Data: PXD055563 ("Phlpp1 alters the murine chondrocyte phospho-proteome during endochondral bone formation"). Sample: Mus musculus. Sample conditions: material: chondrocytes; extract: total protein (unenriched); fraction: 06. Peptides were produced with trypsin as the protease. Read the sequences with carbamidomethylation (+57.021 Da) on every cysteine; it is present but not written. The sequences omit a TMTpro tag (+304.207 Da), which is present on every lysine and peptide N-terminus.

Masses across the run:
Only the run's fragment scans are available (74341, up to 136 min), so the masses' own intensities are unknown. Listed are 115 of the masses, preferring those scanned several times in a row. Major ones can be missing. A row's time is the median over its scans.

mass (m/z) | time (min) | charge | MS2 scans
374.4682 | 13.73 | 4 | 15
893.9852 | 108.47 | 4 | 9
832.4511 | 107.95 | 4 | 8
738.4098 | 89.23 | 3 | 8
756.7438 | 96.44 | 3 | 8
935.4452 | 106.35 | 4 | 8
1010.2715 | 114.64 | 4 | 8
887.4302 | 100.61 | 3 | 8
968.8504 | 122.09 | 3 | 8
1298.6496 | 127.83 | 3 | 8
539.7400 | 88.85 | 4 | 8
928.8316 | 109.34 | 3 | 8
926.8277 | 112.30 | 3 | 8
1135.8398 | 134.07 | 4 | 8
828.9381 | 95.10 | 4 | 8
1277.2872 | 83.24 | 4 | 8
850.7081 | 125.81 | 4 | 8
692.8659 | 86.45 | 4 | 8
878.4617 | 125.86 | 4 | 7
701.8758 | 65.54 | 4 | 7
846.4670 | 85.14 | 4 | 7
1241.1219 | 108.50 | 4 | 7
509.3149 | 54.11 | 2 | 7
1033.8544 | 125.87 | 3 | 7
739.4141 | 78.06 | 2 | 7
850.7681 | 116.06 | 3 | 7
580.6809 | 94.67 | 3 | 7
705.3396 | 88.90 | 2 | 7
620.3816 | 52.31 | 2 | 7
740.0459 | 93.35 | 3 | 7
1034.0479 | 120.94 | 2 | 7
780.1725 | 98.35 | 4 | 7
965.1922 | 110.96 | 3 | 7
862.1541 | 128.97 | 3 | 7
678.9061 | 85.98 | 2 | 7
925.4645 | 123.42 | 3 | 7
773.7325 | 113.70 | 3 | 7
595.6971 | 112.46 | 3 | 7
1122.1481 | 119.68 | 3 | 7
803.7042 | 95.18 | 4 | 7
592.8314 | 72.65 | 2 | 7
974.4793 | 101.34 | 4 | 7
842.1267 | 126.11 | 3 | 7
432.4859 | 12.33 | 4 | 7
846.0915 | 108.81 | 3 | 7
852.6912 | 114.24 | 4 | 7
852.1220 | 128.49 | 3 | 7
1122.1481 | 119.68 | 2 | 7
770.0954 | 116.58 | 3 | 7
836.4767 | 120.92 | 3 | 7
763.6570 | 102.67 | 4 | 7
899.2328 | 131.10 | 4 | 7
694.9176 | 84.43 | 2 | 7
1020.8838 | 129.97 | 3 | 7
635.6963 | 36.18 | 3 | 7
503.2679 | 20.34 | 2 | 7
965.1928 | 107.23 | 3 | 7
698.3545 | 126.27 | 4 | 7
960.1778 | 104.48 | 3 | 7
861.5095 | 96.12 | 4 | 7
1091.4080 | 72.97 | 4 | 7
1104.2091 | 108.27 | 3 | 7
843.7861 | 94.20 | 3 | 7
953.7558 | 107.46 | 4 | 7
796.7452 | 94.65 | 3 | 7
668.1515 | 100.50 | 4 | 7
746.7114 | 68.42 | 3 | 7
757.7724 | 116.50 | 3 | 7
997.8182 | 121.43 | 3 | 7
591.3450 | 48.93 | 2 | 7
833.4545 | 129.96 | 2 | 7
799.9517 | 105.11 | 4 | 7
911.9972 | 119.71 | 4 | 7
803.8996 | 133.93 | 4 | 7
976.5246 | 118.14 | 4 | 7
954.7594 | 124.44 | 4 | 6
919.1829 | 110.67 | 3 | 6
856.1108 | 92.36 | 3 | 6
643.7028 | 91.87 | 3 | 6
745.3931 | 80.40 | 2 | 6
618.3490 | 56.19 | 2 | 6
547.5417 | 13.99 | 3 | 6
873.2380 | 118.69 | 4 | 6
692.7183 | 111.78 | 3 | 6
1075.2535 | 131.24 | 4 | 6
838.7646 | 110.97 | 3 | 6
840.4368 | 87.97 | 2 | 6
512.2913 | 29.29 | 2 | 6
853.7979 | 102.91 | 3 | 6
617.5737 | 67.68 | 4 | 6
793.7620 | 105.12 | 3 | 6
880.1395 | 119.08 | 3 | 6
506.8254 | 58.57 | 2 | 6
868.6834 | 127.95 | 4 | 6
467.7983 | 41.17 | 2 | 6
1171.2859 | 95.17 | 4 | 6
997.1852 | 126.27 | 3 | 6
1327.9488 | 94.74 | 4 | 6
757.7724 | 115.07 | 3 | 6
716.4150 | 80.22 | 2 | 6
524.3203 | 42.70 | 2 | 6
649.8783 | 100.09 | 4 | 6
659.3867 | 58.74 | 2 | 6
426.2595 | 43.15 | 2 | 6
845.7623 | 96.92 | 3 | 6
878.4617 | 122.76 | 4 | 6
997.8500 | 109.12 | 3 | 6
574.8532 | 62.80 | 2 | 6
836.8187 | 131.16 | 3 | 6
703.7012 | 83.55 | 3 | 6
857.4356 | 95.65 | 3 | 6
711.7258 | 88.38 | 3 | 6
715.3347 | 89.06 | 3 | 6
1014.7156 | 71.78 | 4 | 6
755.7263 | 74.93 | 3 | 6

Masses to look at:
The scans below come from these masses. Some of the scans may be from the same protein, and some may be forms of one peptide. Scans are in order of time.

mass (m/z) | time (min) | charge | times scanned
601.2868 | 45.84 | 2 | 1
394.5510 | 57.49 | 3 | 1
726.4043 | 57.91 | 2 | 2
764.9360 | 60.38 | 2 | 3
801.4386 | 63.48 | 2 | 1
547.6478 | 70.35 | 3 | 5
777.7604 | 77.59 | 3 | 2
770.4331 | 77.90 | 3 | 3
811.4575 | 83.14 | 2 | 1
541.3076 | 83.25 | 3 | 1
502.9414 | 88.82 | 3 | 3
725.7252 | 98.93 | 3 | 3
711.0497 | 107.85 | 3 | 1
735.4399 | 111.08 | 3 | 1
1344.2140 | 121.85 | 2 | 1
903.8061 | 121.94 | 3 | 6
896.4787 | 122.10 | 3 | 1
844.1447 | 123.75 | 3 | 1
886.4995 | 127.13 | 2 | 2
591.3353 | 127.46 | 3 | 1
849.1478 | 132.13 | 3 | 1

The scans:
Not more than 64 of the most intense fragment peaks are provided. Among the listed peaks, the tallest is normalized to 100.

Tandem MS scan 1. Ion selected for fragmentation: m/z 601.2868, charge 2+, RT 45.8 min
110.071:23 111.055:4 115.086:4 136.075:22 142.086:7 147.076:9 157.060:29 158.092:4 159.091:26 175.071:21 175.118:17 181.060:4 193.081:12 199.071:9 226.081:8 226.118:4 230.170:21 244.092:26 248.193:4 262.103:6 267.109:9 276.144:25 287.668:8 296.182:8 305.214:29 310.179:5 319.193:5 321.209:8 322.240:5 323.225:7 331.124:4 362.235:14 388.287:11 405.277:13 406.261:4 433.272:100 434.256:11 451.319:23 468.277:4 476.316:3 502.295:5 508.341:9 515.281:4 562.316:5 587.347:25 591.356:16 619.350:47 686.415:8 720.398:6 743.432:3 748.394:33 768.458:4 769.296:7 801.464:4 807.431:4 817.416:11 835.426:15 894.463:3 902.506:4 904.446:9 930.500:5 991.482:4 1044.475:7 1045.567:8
Peptide call: QWESSSSS [0.65]; else none of these [0.35]
From: Zinc finger C3HC-type protein 1 (Zc3hc1, Q80YV2), if the peptide is right
Peak labels: y2 193.081 | y7 769.296 | b1 433.272 | b2 619.350 | b3 748.394 | b4 835.426 | y2-18 175.071 | y3-18 262.103 | b4-18 817.416 | b5-18 904.446 | b6-18 991.482 | a1 405.277 | a2 591.356 | a3 720.398 | a4 807.431 | imm(W) 159.091 | intact tag 305.214

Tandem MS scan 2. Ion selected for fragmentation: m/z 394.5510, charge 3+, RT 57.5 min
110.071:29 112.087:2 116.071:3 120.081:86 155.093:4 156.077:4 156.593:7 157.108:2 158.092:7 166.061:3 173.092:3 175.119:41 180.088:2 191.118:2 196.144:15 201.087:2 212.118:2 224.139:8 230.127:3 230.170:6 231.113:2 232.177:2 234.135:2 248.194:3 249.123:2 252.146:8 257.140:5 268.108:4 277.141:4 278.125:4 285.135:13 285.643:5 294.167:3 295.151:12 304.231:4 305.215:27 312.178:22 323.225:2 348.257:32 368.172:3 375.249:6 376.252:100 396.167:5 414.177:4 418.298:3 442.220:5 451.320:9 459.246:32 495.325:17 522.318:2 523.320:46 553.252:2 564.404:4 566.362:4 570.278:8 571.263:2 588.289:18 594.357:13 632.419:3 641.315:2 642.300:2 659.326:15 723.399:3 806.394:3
Peptide call: AFAEFHR [0.99]
From: UDP-glucose:glycoprotein glucosyltransferase 1 (Uggt2, E9Q4X2)
Peak labels: y1 175.119 | y2 312.178 | y2(2+) 156.593 | y3 459.246 | y3(2+) 230.127 | y4 588.289 | y5 659.326 | y6 806.394 | b1 376.252 | b2 523.320 | b3 594.357 | b4 723.399 | y1-18 157.108 | y1-17 158.092 | y2-18 294.167 | y2-17 295.151 | y3-17 442.220 | y4-18 570.278 | y4-17 571.263 | y4-18(2+) 285.643 | y5-18 641.315 | y5-17 642.300 | a1 348.257 | a2 495.325 | a3 566.362 | int(AE-28) 173.092 | int(AE) 201.087 | int(FH-28) 257.140 | int(FH) 285.135 | int(EFH-18) 396.167 | int(EFH) 414.177 | imm(H) 110.071 | imm(R-17) 112.087 | imm(F) 120.081 | intact tag 305.215

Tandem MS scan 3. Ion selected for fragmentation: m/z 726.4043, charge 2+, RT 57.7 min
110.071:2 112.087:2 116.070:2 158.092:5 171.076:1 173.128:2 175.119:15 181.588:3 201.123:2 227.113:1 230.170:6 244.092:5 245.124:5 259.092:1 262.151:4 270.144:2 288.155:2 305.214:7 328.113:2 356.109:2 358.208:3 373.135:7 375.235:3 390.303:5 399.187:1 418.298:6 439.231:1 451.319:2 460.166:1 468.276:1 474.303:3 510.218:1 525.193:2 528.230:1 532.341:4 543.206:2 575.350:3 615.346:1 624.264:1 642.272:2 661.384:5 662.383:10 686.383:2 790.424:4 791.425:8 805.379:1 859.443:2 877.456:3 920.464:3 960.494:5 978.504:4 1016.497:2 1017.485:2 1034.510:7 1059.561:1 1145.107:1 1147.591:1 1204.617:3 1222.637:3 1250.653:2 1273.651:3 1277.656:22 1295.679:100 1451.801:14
Peptide call: INEESTVISR [0.99]
From: UDP-glucose:glycoprotein glucosyltransferase 1 (Uggt2, E9Q4X2)
Peak labels: y1 175.119 | y2 262.151 | y3 375.235 | y4 474.303 | y5 575.350 | y6 662.383 | y7 791.425 | y8 920.464 | y9 1034.510 | b1 418.298 | b2 532.341 | b3 661.384 | b4 790.424 | b5 877.456 | b6 978.504 | y1-17 158.092 | y2-17 245.124 | y3-17 358.208 | y9-18 1016.497 | y9-17 1017.485 | b5-18 859.443 | b6-18 960.494 | b7-18 1059.561 | a1 390.303 | precursor 1451.801 | int(STV-18) 270.144 | int(STV) 288.155 | int(NEE) 373.135 | int(NEES) 460.166 | imm(R-17) 112.087 | intact tag 305.214

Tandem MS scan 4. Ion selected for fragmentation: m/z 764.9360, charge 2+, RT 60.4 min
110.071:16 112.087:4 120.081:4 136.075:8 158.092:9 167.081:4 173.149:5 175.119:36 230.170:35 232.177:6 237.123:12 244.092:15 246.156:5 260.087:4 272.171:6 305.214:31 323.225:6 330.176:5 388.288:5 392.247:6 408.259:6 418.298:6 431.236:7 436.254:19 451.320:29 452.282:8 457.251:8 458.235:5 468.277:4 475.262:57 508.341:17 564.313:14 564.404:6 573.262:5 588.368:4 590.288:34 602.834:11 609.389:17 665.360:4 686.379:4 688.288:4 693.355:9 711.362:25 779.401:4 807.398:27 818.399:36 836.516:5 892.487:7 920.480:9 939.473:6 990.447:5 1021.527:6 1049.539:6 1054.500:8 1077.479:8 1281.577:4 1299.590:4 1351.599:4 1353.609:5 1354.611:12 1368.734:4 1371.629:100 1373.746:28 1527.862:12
Peptide call: MQENITGK [0.99]
From: Ribosomal L1 domain-containing protein 1 (Rsl1d1, Q8BVY0)
Peak labels: y1 451.320 | y2 508.341 | y3 609.389 | y5 836.516 | b1 436.254 | b2 564.313 | b3 693.355 | b4 807.398 | b5 920.480 | b6 1021.527 | a1 408.259 | a3 665.360 | a4 779.401 | a5 892.487 | intact tag 305.214

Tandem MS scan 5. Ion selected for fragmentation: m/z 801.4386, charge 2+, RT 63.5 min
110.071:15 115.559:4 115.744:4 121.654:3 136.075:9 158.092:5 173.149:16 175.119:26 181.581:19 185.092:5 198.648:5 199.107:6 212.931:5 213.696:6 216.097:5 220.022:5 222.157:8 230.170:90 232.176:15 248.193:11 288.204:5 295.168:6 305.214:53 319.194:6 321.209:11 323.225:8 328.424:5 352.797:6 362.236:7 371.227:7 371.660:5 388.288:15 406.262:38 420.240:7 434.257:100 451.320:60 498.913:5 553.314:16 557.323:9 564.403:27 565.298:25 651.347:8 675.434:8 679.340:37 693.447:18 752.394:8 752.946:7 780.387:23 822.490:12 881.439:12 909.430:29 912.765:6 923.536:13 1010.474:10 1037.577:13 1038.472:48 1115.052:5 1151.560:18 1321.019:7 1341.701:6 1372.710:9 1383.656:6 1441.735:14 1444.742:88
Peptide call: EMNTEELK [0.99]
From: UDP-glucose:glycoprotein glucosyltransferase 1 (Uggt2, E9Q4X2)
Peak labels: y1 451.320 | y2 564.403 | y3 693.447 | y4 822.490 | y5 923.536 | y6 1037.577 | b1 434.257 | b2 565.298 | b3 679.340 | b4 780.387 | b5 909.430 | b6 1038.472 | b7 1151.560 | y3-18 675.434 | a1 406.262 | a3 651.347 | a4 752.394 | a5 881.439 | a6 1010.474 | int(NT) 216.097 | intact tag 305.214

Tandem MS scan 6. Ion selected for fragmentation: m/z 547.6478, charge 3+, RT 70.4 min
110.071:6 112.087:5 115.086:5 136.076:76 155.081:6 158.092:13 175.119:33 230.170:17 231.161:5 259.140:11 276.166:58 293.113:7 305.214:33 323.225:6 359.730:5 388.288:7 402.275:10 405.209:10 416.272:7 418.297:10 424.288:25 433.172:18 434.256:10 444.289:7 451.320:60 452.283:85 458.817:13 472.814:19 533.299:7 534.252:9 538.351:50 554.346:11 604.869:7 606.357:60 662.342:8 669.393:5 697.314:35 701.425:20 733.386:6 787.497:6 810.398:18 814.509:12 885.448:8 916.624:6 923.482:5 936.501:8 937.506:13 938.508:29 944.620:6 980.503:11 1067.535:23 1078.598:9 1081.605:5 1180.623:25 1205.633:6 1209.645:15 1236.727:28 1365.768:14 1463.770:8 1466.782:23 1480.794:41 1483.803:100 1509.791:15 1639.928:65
Peptide call: RISGLIYEETR [0.99]
From: Histone H4 (H4c1, P62806)
Peak labels: y1 175.119 | y2 276.166 | y3 405.209 | y4 534.252 | y5 697.314 | y6 810.398 | y7 923.482 | y8 980.503 | y9 1067.535 | y10 1180.623 | b1(2+) 231.161 | b4(2+) 359.730 | b5(2+) 416.272 | b6 944.620 | b6(2+) 472.814 | b7(2+) 554.346 | b8 1236.727 | b9 1365.768 | y1-17 158.092 | y2-17 259.140 | b4-17 701.425 | b5-17 814.509 | a6 916.624 | imm(R-17) 112.087 | imm(Y) 136.076 | intact tag 305.214

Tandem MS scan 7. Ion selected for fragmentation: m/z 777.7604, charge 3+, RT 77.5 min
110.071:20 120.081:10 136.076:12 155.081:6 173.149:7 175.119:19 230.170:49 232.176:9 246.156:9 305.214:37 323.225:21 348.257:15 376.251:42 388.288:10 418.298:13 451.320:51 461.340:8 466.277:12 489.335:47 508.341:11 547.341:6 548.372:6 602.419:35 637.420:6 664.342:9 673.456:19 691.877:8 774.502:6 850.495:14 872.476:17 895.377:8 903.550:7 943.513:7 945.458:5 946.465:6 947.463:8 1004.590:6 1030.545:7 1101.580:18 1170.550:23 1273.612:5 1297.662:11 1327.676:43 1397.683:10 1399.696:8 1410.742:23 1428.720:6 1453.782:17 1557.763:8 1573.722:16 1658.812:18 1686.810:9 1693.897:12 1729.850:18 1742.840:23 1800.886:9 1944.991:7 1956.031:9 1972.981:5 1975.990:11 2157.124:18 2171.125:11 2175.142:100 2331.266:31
Peptide call: unknown

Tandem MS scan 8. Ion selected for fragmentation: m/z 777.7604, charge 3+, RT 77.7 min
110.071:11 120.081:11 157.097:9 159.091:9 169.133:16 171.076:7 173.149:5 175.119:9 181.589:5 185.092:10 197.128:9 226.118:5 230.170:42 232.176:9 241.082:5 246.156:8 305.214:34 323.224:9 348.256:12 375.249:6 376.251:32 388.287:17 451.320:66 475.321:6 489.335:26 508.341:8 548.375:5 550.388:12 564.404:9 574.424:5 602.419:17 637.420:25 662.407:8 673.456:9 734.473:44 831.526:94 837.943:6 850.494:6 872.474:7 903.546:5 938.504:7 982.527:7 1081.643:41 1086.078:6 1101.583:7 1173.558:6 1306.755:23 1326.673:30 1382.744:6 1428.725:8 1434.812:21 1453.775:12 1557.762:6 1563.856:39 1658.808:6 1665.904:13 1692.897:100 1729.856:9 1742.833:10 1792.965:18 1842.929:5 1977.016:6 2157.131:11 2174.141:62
Peptide call: ALLATETPEASAPGTSGK plus a sodium ion in place of a proton (+21.982 Da), site not determined [0.90]
From: Ribosomal L1 domain-containing protein 1 (Rsl1d1, Q8BVY0)
Peak labels: y1 451.320 | y2 508.341 | y6 850.494 | y12 1428.725 | y13 1557.762 | y14 1658.808 | y15 1729.856 | y16 1842.929 | b1 376.251 | b2 489.335 | b3 602.419 | b4 673.456 | b6 903.546 | a1 348.256 | a3 574.424 | int(APG) 226.118 | intact tag 305.214

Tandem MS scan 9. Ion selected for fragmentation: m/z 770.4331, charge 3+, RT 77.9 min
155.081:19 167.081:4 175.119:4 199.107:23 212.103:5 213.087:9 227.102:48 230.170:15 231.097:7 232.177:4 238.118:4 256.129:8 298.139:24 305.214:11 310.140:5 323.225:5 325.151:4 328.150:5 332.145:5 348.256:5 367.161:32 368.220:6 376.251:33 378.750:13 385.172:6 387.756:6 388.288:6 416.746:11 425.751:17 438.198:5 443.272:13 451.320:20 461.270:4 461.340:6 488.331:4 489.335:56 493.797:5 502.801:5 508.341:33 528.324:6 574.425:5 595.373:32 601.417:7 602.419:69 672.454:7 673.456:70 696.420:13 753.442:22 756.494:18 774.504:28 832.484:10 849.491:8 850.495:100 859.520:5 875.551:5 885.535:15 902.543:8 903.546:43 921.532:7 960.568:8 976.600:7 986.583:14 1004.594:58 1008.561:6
Against scan 8, this peptide measures about 21.98 Da lighter. The peaks in common include scan 8's b1, b2, b3, b4, b6, y1, y2 and y6.
Peptide call: ALLATETPEASAPGTSGK [0.99]
From: Ribosomal L1 domain-containing protein 1 (Rsl1d1, Q8BVY0)
Peak labels: y1 451.320 | y2 508.341 | y3 595.373 | y4 696.420 | y5 753.442 | y6 850.495 | y6(2+) 425.751 | y7 921.532 | y7(2+) 461.270 | y8 1008.561 | b1 376.251 | b2 489.335 | b3 602.419 | b4 673.456 | b5 774.504 | b6 903.546 | b7 1004.594 | y5-18(2+) 368.220 | y6-18 832.484 | y6-18(2+) 416.746 | b5-18 756.494 | b6-18 885.535 | b7-18 986.583 | a1 348.256 | a2 461.340 | a3 574.425 | a6 875.551 | a7 976.600 | int(PG) 155.081 | int(TP) 199.107 | int(TE-18) 213.087 | int(PE) 227.102 | int(TE) 231.097 | int(SAP-18) 238.118 | int(SAP) 256.129 | int(PEA) 298.139 | int(ETP-18) 310.140 | int(ETP) 328.150 | int(TET) 332.145 | int(PEAS) 385.172 | intact tag 305.214

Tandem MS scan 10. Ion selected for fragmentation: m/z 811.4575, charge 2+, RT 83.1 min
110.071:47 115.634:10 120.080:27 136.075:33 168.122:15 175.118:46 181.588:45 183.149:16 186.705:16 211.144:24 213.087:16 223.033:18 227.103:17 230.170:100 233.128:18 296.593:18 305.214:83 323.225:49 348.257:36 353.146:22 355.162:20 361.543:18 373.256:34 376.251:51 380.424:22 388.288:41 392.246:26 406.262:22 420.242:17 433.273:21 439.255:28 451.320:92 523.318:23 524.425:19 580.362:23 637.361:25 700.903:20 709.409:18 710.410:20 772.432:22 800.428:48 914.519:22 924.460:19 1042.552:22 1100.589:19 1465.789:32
Peptide call: AFNYIEEK [0.99]
From: UDP-glucose:glycoprotein glucosyltransferase 1 (Uggt2, E9Q4X2)
Peak labels: y1 451.320 | y2 580.362 | y3 709.409 | b1 376.251 | b2 523.318 | b3 637.361 | b4 800.428 | b6 1042.552 | a1 348.257 | a4 772.432 | imm(F) 120.080 | imm(Y) 136.075 | intact tag 305.214

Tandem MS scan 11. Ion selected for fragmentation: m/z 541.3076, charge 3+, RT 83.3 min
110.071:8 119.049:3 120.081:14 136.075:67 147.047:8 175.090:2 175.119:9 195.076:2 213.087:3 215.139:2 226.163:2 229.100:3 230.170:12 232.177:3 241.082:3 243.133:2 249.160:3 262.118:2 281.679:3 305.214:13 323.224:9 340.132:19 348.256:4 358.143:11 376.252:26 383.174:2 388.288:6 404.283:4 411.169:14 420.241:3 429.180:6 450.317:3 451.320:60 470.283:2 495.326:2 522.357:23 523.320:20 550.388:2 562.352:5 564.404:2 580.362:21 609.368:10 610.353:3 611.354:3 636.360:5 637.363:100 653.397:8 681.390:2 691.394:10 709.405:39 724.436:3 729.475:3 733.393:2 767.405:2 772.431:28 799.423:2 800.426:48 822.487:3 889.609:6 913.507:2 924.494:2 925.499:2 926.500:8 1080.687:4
Same neutral mass as scan 10, in a different charge state and at about the same time. The peaks in common include scan 10's b1, b2, b3, b4, y1, y2 and y3.
Peptide call: AFNYIEEK [0.99]
From: UDP-glucose:glycoprotein glucosyltransferase 1 (Uggt2, E9Q4X2)
Peak labels: y1 451.320 | y1(2+) 226.163 | y2 580.362 | y3 709.405 | y4 822.487 | b1 376.252 | b2 523.320 | b3 637.363 | b4 800.426 | b5 913.507 | y2-18 562.352 | y2-18(2+) 281.679 | y3-18 691.394 | a1 348.256 | a2 495.326 | a3 609.368 | a4 772.431 | int(IE-28) 215.139 | int(IE) 243.133 | int(FN) 262.118 | imm(F) 120.081 | imm(Y) 136.075 | intact tag 305.214

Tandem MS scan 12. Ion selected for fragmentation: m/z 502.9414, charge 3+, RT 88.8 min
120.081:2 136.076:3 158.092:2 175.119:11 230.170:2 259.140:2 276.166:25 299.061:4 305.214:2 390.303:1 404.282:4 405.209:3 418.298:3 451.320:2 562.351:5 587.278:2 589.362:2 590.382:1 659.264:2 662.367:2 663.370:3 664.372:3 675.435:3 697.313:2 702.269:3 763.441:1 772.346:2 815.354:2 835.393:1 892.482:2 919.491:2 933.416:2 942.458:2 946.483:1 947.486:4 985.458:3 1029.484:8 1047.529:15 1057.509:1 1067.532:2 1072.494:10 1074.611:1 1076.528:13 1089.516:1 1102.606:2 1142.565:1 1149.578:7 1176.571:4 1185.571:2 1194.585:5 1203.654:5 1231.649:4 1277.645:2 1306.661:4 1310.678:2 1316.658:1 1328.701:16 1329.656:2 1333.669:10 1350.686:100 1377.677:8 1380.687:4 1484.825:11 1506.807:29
Relative to scan 6, the neutral mass is about 134.12 Da lighter. The peaks in common include scan 6's y1, y2 and y3. Shifted by that mass: that scan's b8 to 1102.606 (b7 here), b9 to 1231.649 (b8 here).
Peptide call: ISGLIYEETR plus a sodium ion in place of a proton (+21.982 Da), site not determined [0.90]
From: Histone H4 (H4c1, P62806)
Peak labels: y1 175.119 | y2 276.166 | y3 405.209 | y9 1089.516 | b1 418.298 | b3 562.351 | b4 675.435 | b7 1102.606 | b8 1231.649 | y1-17 158.092 | y2-17 259.140 | y5-17 702.269 | y6-17 815.354 | y8-17 985.458 | y9-17 1072.494 | a1 390.303 | a7 1074.611 | a8 1203.654 | precursor 1506.807 | imm(Y) 136.076 | intact tag 305.214

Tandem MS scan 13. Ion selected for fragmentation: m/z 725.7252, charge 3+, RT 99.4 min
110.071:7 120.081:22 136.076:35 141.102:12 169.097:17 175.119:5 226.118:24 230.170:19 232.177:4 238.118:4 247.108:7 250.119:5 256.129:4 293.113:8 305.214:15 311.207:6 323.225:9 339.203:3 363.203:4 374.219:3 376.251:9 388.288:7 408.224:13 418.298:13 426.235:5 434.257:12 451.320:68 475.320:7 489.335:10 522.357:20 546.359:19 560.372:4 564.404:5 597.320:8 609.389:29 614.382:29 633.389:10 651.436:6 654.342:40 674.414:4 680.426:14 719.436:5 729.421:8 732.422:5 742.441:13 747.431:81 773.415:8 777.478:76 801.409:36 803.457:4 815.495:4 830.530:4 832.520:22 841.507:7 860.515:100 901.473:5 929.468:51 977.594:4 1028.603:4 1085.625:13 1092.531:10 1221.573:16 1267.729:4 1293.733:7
Peptide call: EYGFQYELVQYK [0.99]
From: UDP-glucose:glycoprotein glucosyltransferase 1 (Uggt2, E9Q4X2)
Peak labels: y1 451.320 | y2 614.382 | y3 742.441 | y4 841.507 | b1 434.257 | b2 597.320 | b3 654.342 | b4 801.409 | b5 929.468 | b6 1092.531 | b7 1221.573 | a4 773.415 | a5 901.473 | imm(F) 120.081 | imm(Y) 136.076 | intact tag 305.214
Probably mixed in: LGASNLPAGISLPASAK, 3+, precursor 725.77. Ions: b2 475.320 | y2 522.357 | b3 546.359 | y3 609.389 | b4 633.389 | y4 680.426 | b5 747.431 | y5 777.478 | b6 860.515 | y7 977.594 | b8 1028.603 | b9 1085.625

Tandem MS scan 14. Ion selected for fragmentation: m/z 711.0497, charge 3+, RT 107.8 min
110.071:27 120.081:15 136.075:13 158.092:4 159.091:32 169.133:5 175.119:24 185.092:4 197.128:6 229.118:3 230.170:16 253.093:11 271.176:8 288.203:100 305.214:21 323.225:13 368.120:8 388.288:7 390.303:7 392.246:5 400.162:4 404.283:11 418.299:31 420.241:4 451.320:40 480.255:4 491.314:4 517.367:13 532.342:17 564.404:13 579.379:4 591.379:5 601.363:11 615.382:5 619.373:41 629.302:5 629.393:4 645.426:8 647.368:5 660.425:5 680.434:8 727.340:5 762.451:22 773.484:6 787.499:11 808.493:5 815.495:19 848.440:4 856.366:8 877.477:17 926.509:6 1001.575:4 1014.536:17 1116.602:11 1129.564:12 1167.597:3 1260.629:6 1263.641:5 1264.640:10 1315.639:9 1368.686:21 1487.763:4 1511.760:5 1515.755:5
Peptide call: LNSPVWDHDFVLDIR via the M+1 peak [0.99]
From: UDP-glucose:glycoprotein glucosyltransferase 1 (Uggt2, E9Q4X2)
Peak labels: y1 175.119 | y2 288.203 | y5 615.382 | y6 762.451 | y7 877.477 | y8 1014.536 | y9 1129.564 | y10 1315.639 | y12 1511.760 | b1 418.299 | b2 532.342 | b3 619.373 | b5 815.495 | b6 1001.575 | b7 1116.602 | b9 1368.686 | b10 1515.755 | y1-17 158.092 | y2-17 271.176 | b3-18 601.363 | a1 390.303 | a3 591.379 | a5 787.499 | a10 1487.763 | int(PV-28) 169.133 | int(SP) 185.092 | int(PV) 197.128 | int(LD) 229.118 | int(DH) 253.093 | int(DHD) 368.120 | int(HDF) 400.162 | imm(H) 110.071 | imm(F) 120.081 | imm(W) 159.091 | intact tag 305.214

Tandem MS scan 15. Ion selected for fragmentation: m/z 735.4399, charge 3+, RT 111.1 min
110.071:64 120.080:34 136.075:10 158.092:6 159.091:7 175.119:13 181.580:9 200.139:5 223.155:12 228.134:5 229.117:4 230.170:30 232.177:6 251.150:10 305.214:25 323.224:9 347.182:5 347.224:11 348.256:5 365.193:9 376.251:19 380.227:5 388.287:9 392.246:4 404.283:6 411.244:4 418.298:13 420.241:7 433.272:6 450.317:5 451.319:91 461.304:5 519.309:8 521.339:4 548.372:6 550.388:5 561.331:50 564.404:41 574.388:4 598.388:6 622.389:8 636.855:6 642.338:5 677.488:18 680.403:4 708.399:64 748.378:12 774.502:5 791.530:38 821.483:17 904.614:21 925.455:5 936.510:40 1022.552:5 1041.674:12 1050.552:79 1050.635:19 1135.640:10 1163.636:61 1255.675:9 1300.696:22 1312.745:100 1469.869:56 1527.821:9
Peptide call: AGQFLDNIHINLLK [0.99]
From: UDP-glucose:glycoprotein glucosyltransferase 1 (Uggt2, E9Q4X2)
Peak labels: y1 451.319 | y2 564.404 | y3 677.488 | y4 791.530 | y5 904.614 | y6 1041.674 | y6(2+) 521.339 | b1 376.251 | b2 433.272 | b3 561.331 | b4 708.399 | b5 821.483 | b6 936.510 | b7 1050.552 | b8 1163.636 | b9 1300.696 | b11 1527.821 | y4-17 774.502 | b9-17(2+) 642.338 | a1 348.256 | a4 680.403 | a7 1022.552 | a8 1135.640 | int(NI-28) 200.139 | int(IH-28) 223.155 | int(NI) 228.134 | int(LD) 229.117 | int(IH) 251.150 | int(NIH) 365.193 | imm(H) 110.071 | imm(F) 120.080 | intact tag 305.214

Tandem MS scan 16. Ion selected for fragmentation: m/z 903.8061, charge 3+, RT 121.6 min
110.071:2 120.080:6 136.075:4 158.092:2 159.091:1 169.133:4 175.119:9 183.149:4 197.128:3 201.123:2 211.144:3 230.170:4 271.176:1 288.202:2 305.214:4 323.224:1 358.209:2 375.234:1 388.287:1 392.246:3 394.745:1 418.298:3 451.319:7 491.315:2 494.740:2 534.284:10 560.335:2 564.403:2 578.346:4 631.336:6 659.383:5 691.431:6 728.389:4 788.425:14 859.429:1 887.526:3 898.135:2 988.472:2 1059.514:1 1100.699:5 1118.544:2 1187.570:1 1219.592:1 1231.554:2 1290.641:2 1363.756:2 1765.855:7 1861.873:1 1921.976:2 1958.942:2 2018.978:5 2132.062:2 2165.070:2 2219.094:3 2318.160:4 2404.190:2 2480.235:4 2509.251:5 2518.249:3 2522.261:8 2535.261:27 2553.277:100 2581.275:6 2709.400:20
Peptide call: none found

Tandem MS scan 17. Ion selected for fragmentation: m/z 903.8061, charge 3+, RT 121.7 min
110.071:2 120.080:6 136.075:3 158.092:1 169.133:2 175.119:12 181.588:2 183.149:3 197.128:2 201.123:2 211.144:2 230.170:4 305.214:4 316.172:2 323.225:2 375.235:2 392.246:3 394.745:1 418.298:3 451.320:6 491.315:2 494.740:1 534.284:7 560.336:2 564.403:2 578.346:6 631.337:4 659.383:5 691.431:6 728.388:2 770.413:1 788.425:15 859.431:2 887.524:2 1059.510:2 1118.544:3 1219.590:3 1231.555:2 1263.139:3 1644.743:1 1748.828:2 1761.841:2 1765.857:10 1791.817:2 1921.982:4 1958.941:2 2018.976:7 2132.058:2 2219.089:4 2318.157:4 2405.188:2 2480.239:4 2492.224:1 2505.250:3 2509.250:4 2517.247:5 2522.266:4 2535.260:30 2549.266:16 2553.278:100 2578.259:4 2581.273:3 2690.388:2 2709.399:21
Peptide call: no reliable match

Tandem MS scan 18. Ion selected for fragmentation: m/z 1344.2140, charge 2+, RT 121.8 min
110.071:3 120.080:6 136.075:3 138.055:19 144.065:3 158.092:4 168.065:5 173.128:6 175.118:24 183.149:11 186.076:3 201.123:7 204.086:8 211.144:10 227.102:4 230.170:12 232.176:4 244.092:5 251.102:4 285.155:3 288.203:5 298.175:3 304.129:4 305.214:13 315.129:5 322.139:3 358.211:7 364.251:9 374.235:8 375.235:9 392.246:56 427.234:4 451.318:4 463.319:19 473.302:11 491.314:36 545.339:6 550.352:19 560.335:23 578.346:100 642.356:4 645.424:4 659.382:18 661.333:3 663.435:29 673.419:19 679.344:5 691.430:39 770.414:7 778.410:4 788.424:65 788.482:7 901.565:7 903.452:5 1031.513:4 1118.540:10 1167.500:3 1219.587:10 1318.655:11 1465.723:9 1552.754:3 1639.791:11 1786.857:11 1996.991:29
Peptide call: SVSLPIFSSFVTSQDENAVSLR [0.99]
From: Ribosomal L1 domain-containing protein 1 (Rsl1d1, Q8BVY0)
Peak labels: y1 175.118 | y2 288.203 | y3 375.235 | y5 545.339 | y6 659.382 | y7 788.424 | y8 903.452 | y9 1031.513 | y10 1118.540 | y11 1219.587 | y12 1318.655 | y13 1465.723 | y14 1552.754 | y15 1639.791 | y16 1786.857 | y18 1996.991 | b1 392.246 | b2 491.314 | b3 578.346 | b4 691.430 | b5 788.482 | b6 901.565 | y1-17 158.092 | y3-17 358.211 | y6-17 642.356 | y7-18 770.414 | b2-18 473.302 | b3-18 560.335 | b4-18 673.419 | a1 364.251 | a2 463.319 | a3 550.352 | a4 663.435 | int(SL-28) 173.128 | int(LP-28) 183.149 | int(SL) 201.123 | int(LP) 211.144 | int(QD) 244.092 | int(NAV) 285.155 | int(SLP) 298.175 | int(FSS-18) 304.129 | int(ENA) 315.129 | int(FSS) 322.139 | int(PIFSSF) 679.344 | imm(F) 120.080 | intact tag 305.214

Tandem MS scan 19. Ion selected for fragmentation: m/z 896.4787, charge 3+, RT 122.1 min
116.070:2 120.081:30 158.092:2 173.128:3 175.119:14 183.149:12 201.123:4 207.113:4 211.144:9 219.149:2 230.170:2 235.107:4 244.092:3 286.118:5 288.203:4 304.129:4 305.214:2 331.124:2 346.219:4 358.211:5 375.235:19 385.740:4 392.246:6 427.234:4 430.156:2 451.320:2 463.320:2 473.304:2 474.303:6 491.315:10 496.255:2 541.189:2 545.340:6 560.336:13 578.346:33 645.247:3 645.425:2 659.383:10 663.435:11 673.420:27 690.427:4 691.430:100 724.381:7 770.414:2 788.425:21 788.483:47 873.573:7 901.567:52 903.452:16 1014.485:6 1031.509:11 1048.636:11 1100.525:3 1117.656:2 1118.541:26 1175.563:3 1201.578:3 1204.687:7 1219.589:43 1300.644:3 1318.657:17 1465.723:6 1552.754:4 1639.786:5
Same neutral mass as scan 18, in a different charge state and at about the same time. The peaks in common include that scan's y8, y9, y10, y11, y12, y13, y14 and y15.
Peptide call: SVSLPIFSSFVTSQDENAVSLR [0.99]
From: Ribosomal L1 domain-containing protein 1 (Rsl1d1, Q8BVY0)
Peak labels: y1 175.119 | y2 288.203 | y3 375.235 | y4 474.303 | y5 545.340 | y6 659.383 | y7 788.425 | y8 903.452 | y9 1031.509 | y10 1118.541 | y11 1219.589 | y12 1318.657 | y13 1465.723 | y14 1552.754 | y15 1639.786 | b1 392.246 | b2 491.315 | b3 578.346 | b4 691.430 | b5 788.483 | b6 901.567 | b7 1048.636 | y1-17 158.092 | y3-17 358.211 | y7-18 770.414 | y9-17 1014.485 | y10-18 1100.525 | y11-18 1201.578 | y12-18 1300.644 | b2-18 473.304 | b3-18 560.336 | b4-18 673.420 | b8-18 1117.656 | b9-18 1204.687 | a2 463.320 | a4 663.435 | a6 873.573 | int(SL-28) 173.128 | int(LP-28) 183.149 | int(SL) 201.123 | int(FS-28) 207.113 | int(LP) 211.144 | int(FS) 235.107 | int(QD) 244.092 | int(SQD) 331.124 | int(DENA) 430.156 | imm(F) 120.081 | intact tag 305.214

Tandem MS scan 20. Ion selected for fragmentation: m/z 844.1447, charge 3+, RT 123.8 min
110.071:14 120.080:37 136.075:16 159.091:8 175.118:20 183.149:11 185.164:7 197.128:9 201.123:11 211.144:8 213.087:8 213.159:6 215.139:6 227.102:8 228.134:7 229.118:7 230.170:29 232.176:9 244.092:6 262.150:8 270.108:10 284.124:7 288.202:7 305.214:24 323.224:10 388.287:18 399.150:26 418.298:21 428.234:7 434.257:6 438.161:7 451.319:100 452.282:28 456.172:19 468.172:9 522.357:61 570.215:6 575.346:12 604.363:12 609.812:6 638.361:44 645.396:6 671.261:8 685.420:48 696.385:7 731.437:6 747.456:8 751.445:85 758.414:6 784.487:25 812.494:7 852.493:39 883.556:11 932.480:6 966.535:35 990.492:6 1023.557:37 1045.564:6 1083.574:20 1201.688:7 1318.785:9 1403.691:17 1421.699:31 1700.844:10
Peptide call: FWITNGPDADILVVYAK [0.99]
From: Isovaleryl-CoA dehydrogenase, mitochondrial (Ivd, Q9JHI5)
Peak labels: y1 451.319 | y2 522.357 | y3 685.420 | y4 784.487 | y5 883.556 | b1 452.282 | b2 638.361 | b3 751.445 | b4 852.493 | b5 966.535 | b6 1023.557 | b10 1421.699 | y8-17(2+) 604.363 | b10-18 1403.691 | int(LV-28) 185.164 | int(IT-18) 197.128 | int(DI-28) 201.123 | int(PD) 213.087 | int(LV) 213.159 | int(IT) 215.139 | int(DI) 229.118 | int(GPD) 270.108 | int(PDA) 284.124 | int(PDAD) 399.150 | imm(F) 120.080 | imm(Y) 136.075 | imm(W) 159.091 | intact tag 305.214

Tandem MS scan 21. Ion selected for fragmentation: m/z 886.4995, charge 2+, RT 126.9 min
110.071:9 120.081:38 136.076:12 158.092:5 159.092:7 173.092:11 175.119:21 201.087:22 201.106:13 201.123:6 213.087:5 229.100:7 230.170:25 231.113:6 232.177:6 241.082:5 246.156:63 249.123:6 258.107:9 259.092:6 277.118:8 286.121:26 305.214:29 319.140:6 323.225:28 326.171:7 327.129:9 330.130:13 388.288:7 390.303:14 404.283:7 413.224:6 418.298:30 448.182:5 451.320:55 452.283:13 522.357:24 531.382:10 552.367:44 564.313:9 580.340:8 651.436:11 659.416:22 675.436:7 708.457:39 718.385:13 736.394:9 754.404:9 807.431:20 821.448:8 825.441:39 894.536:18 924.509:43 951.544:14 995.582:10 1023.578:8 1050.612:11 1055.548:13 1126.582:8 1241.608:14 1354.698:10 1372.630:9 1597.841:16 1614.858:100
Peptide call: LLGSFEVFITDAR [0.99]
From: Ribosomal L1 domain-containing protein 1 (Rsl1d1, Q8BVY0)
Peak labels: y1 175.119 | y2 246.156 | y7 821.448 | y11 1241.608 | y12 1354.698 | b1 418.298 | b2 531.382 | b4 675.436 | b6 951.544 | b7 1050.612 | y1-17 158.092 | a1 390.303 | imm(F) 120.081 | intact tag 305.214

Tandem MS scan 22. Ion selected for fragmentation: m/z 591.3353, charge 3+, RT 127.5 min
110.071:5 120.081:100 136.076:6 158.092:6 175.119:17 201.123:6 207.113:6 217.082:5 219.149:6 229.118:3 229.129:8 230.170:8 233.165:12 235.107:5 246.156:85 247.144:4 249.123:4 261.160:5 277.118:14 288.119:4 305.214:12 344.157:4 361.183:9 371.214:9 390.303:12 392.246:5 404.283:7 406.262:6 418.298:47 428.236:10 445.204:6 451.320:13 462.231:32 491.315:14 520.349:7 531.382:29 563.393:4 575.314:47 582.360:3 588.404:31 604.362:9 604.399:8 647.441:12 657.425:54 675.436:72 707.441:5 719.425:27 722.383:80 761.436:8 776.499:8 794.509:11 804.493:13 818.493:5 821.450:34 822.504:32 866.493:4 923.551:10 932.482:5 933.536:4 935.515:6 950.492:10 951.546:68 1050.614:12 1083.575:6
The same neutral mass as scan 21, at another charge. Recurring here: scan 21's b1, b2, b4, b6, b7, y1, y2 and y7.
Peptide call: LLGSFEVFITDAR [0.99]
From: Ribosomal L1 domain-containing protein 1 (Rsl1d1, Q8BVY0)
Peak labels: y1 175.119 | y2 246.156 | y3 361.183 | y4 462.231 | y5 575.314 | y6 722.383 | y7 821.450 | y8 950.492 | b1 418.298 | b2 531.382 | b3 588.404 | b4 675.436 | b5 822.504 | b6 951.546 | b7 1050.614 | y1-17 158.092 | y2-17 229.129 | y3-17 344.157 | y4-17 445.204 | y8-18 932.482 | b4-18 657.425 | b5-18 804.493 | b6-18 933.536 | a1 390.303 | a4 647.441 | a5 794.509 | a6 923.551 | int(EV-28) 201.123 | int(SF-28) 207.113 | int(TD) 217.082 | int(VF-28) 219.149 | int(EV) 229.118 | int(FI-28) 233.165 | int(SF) 235.107 | int(VF) 247.144 | int(FE-28) 249.123 | int(FI) 261.160 | int(FE) 277.118 | int(TDA) 288.119 | imm(F) 120.081 | intact tag 305.214

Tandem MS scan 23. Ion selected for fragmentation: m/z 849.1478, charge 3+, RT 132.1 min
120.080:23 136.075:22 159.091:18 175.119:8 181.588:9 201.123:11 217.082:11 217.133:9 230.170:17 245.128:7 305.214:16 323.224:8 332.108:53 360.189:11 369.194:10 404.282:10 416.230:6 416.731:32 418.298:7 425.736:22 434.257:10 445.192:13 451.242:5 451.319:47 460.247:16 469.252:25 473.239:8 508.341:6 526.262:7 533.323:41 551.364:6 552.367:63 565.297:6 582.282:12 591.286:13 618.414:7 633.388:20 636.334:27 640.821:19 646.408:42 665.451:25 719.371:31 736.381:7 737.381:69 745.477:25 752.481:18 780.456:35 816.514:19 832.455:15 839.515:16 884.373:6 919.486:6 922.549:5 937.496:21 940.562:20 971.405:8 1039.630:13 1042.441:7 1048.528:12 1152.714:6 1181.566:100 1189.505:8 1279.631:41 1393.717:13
Peptide call: EMATISEDVIIVTSSLTK [0.99]
From: Coatomer subunit gamma-2 (Copg2, Q9QXK3)
Peak labels: y1 451.319 | y2 552.367 | y3 665.451 | y4 752.481 | y5 839.515 | y6 940.562 | y7 1039.630 | y8 1152.714 | b1 434.257 | b2 565.297 | b3 636.334 | b4 737.381 | b6 937.496 | b8 1181.566 | b10 1393.717 | y6-18 922.549 | b4-18 719.371 | b5-18 832.455 | b6-18 919.486 | b7-18 1048.528 | int(IS) 201.123 | int(SE) 217.082 | int(SED) 332.108 | int(ISED) 445.192 | intact tag 305.214

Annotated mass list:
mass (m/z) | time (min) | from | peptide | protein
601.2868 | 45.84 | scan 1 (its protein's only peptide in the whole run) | QWESSSSS (uncertain) | Zc3hc1, if the peptide is right (rests on one peptide)
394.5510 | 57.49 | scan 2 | AFAEFHR | Uggt2
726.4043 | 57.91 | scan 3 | INEESTVISR | Uggt2
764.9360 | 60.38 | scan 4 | MQENITGK | Rsl1d1
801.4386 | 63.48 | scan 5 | EMNTEELK | Uggt2
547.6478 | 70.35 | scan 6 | RISGLIYEETR | H4c1
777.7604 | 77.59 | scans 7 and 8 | ALLATETPEASAPGTSGK with a sodium ion in place of a proton (+21.982 Da); the site is not settled | Rsl1d1
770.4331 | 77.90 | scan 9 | ALLATETPEASAPGTSGK | Rsl1d1
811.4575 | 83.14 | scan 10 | AFNYIEEK | Uggt2
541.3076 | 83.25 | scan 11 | AFNYIEEK | Uggt2
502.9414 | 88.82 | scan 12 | ISGLIYEETR, carrying a sodium ion in place of a proton (+21.982 Da) at an undetermined site | H4c1
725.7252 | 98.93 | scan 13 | EYGFQYELVQYK | Uggt2
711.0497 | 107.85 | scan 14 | LNSPVWDHDFVLDIR via the M+1 peak | Uggt2
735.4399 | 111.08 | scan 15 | AGQFLDNIHINLLK | Uggt2
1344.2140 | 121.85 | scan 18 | SVSLPIFSSFVTSQDENAVSLR | Rsl1d1
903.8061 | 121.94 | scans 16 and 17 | no label | -
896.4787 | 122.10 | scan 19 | SVSLPIFSSFVTSQDENAVSLR | Rsl1d1
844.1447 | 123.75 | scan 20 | FWITNGPDADILVVYAK | Ivd
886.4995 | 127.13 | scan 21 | LLGSFEVFITDAR | Rsl1d1
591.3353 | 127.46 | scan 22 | LLGSFEVFITDAR | Rsl1d1
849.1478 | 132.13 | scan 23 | EMATISEDVIIVTSSLTK | Copg2

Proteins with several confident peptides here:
- Scans 2, 3, 5, 10, 11, 13, 14 and 15: 7 peptides of UDP-glucose:glycoprotein glucosyltransferase 1 (Uggt2, E9Q4X2). These scans cover residues 85-98, 185-191, 417-431, 531-538, 622-629, 772-781 and 1272-1283 of its 1504 residues.
- Scans 4, 8, 9, 18, 19, 21 and 22: 4 peptides of Ribosomal L1 domain-containing protein 1 (Rsl1d1, Q8BVY0). These scans cover residues 147-159, 257-278, 368-375 and 393-410 of its 452 residues.
- Scans 6 and 12: 2 peptides of Histone H4 (H4c1, P62806). These scans cover residues 46-56 of its 103 residues.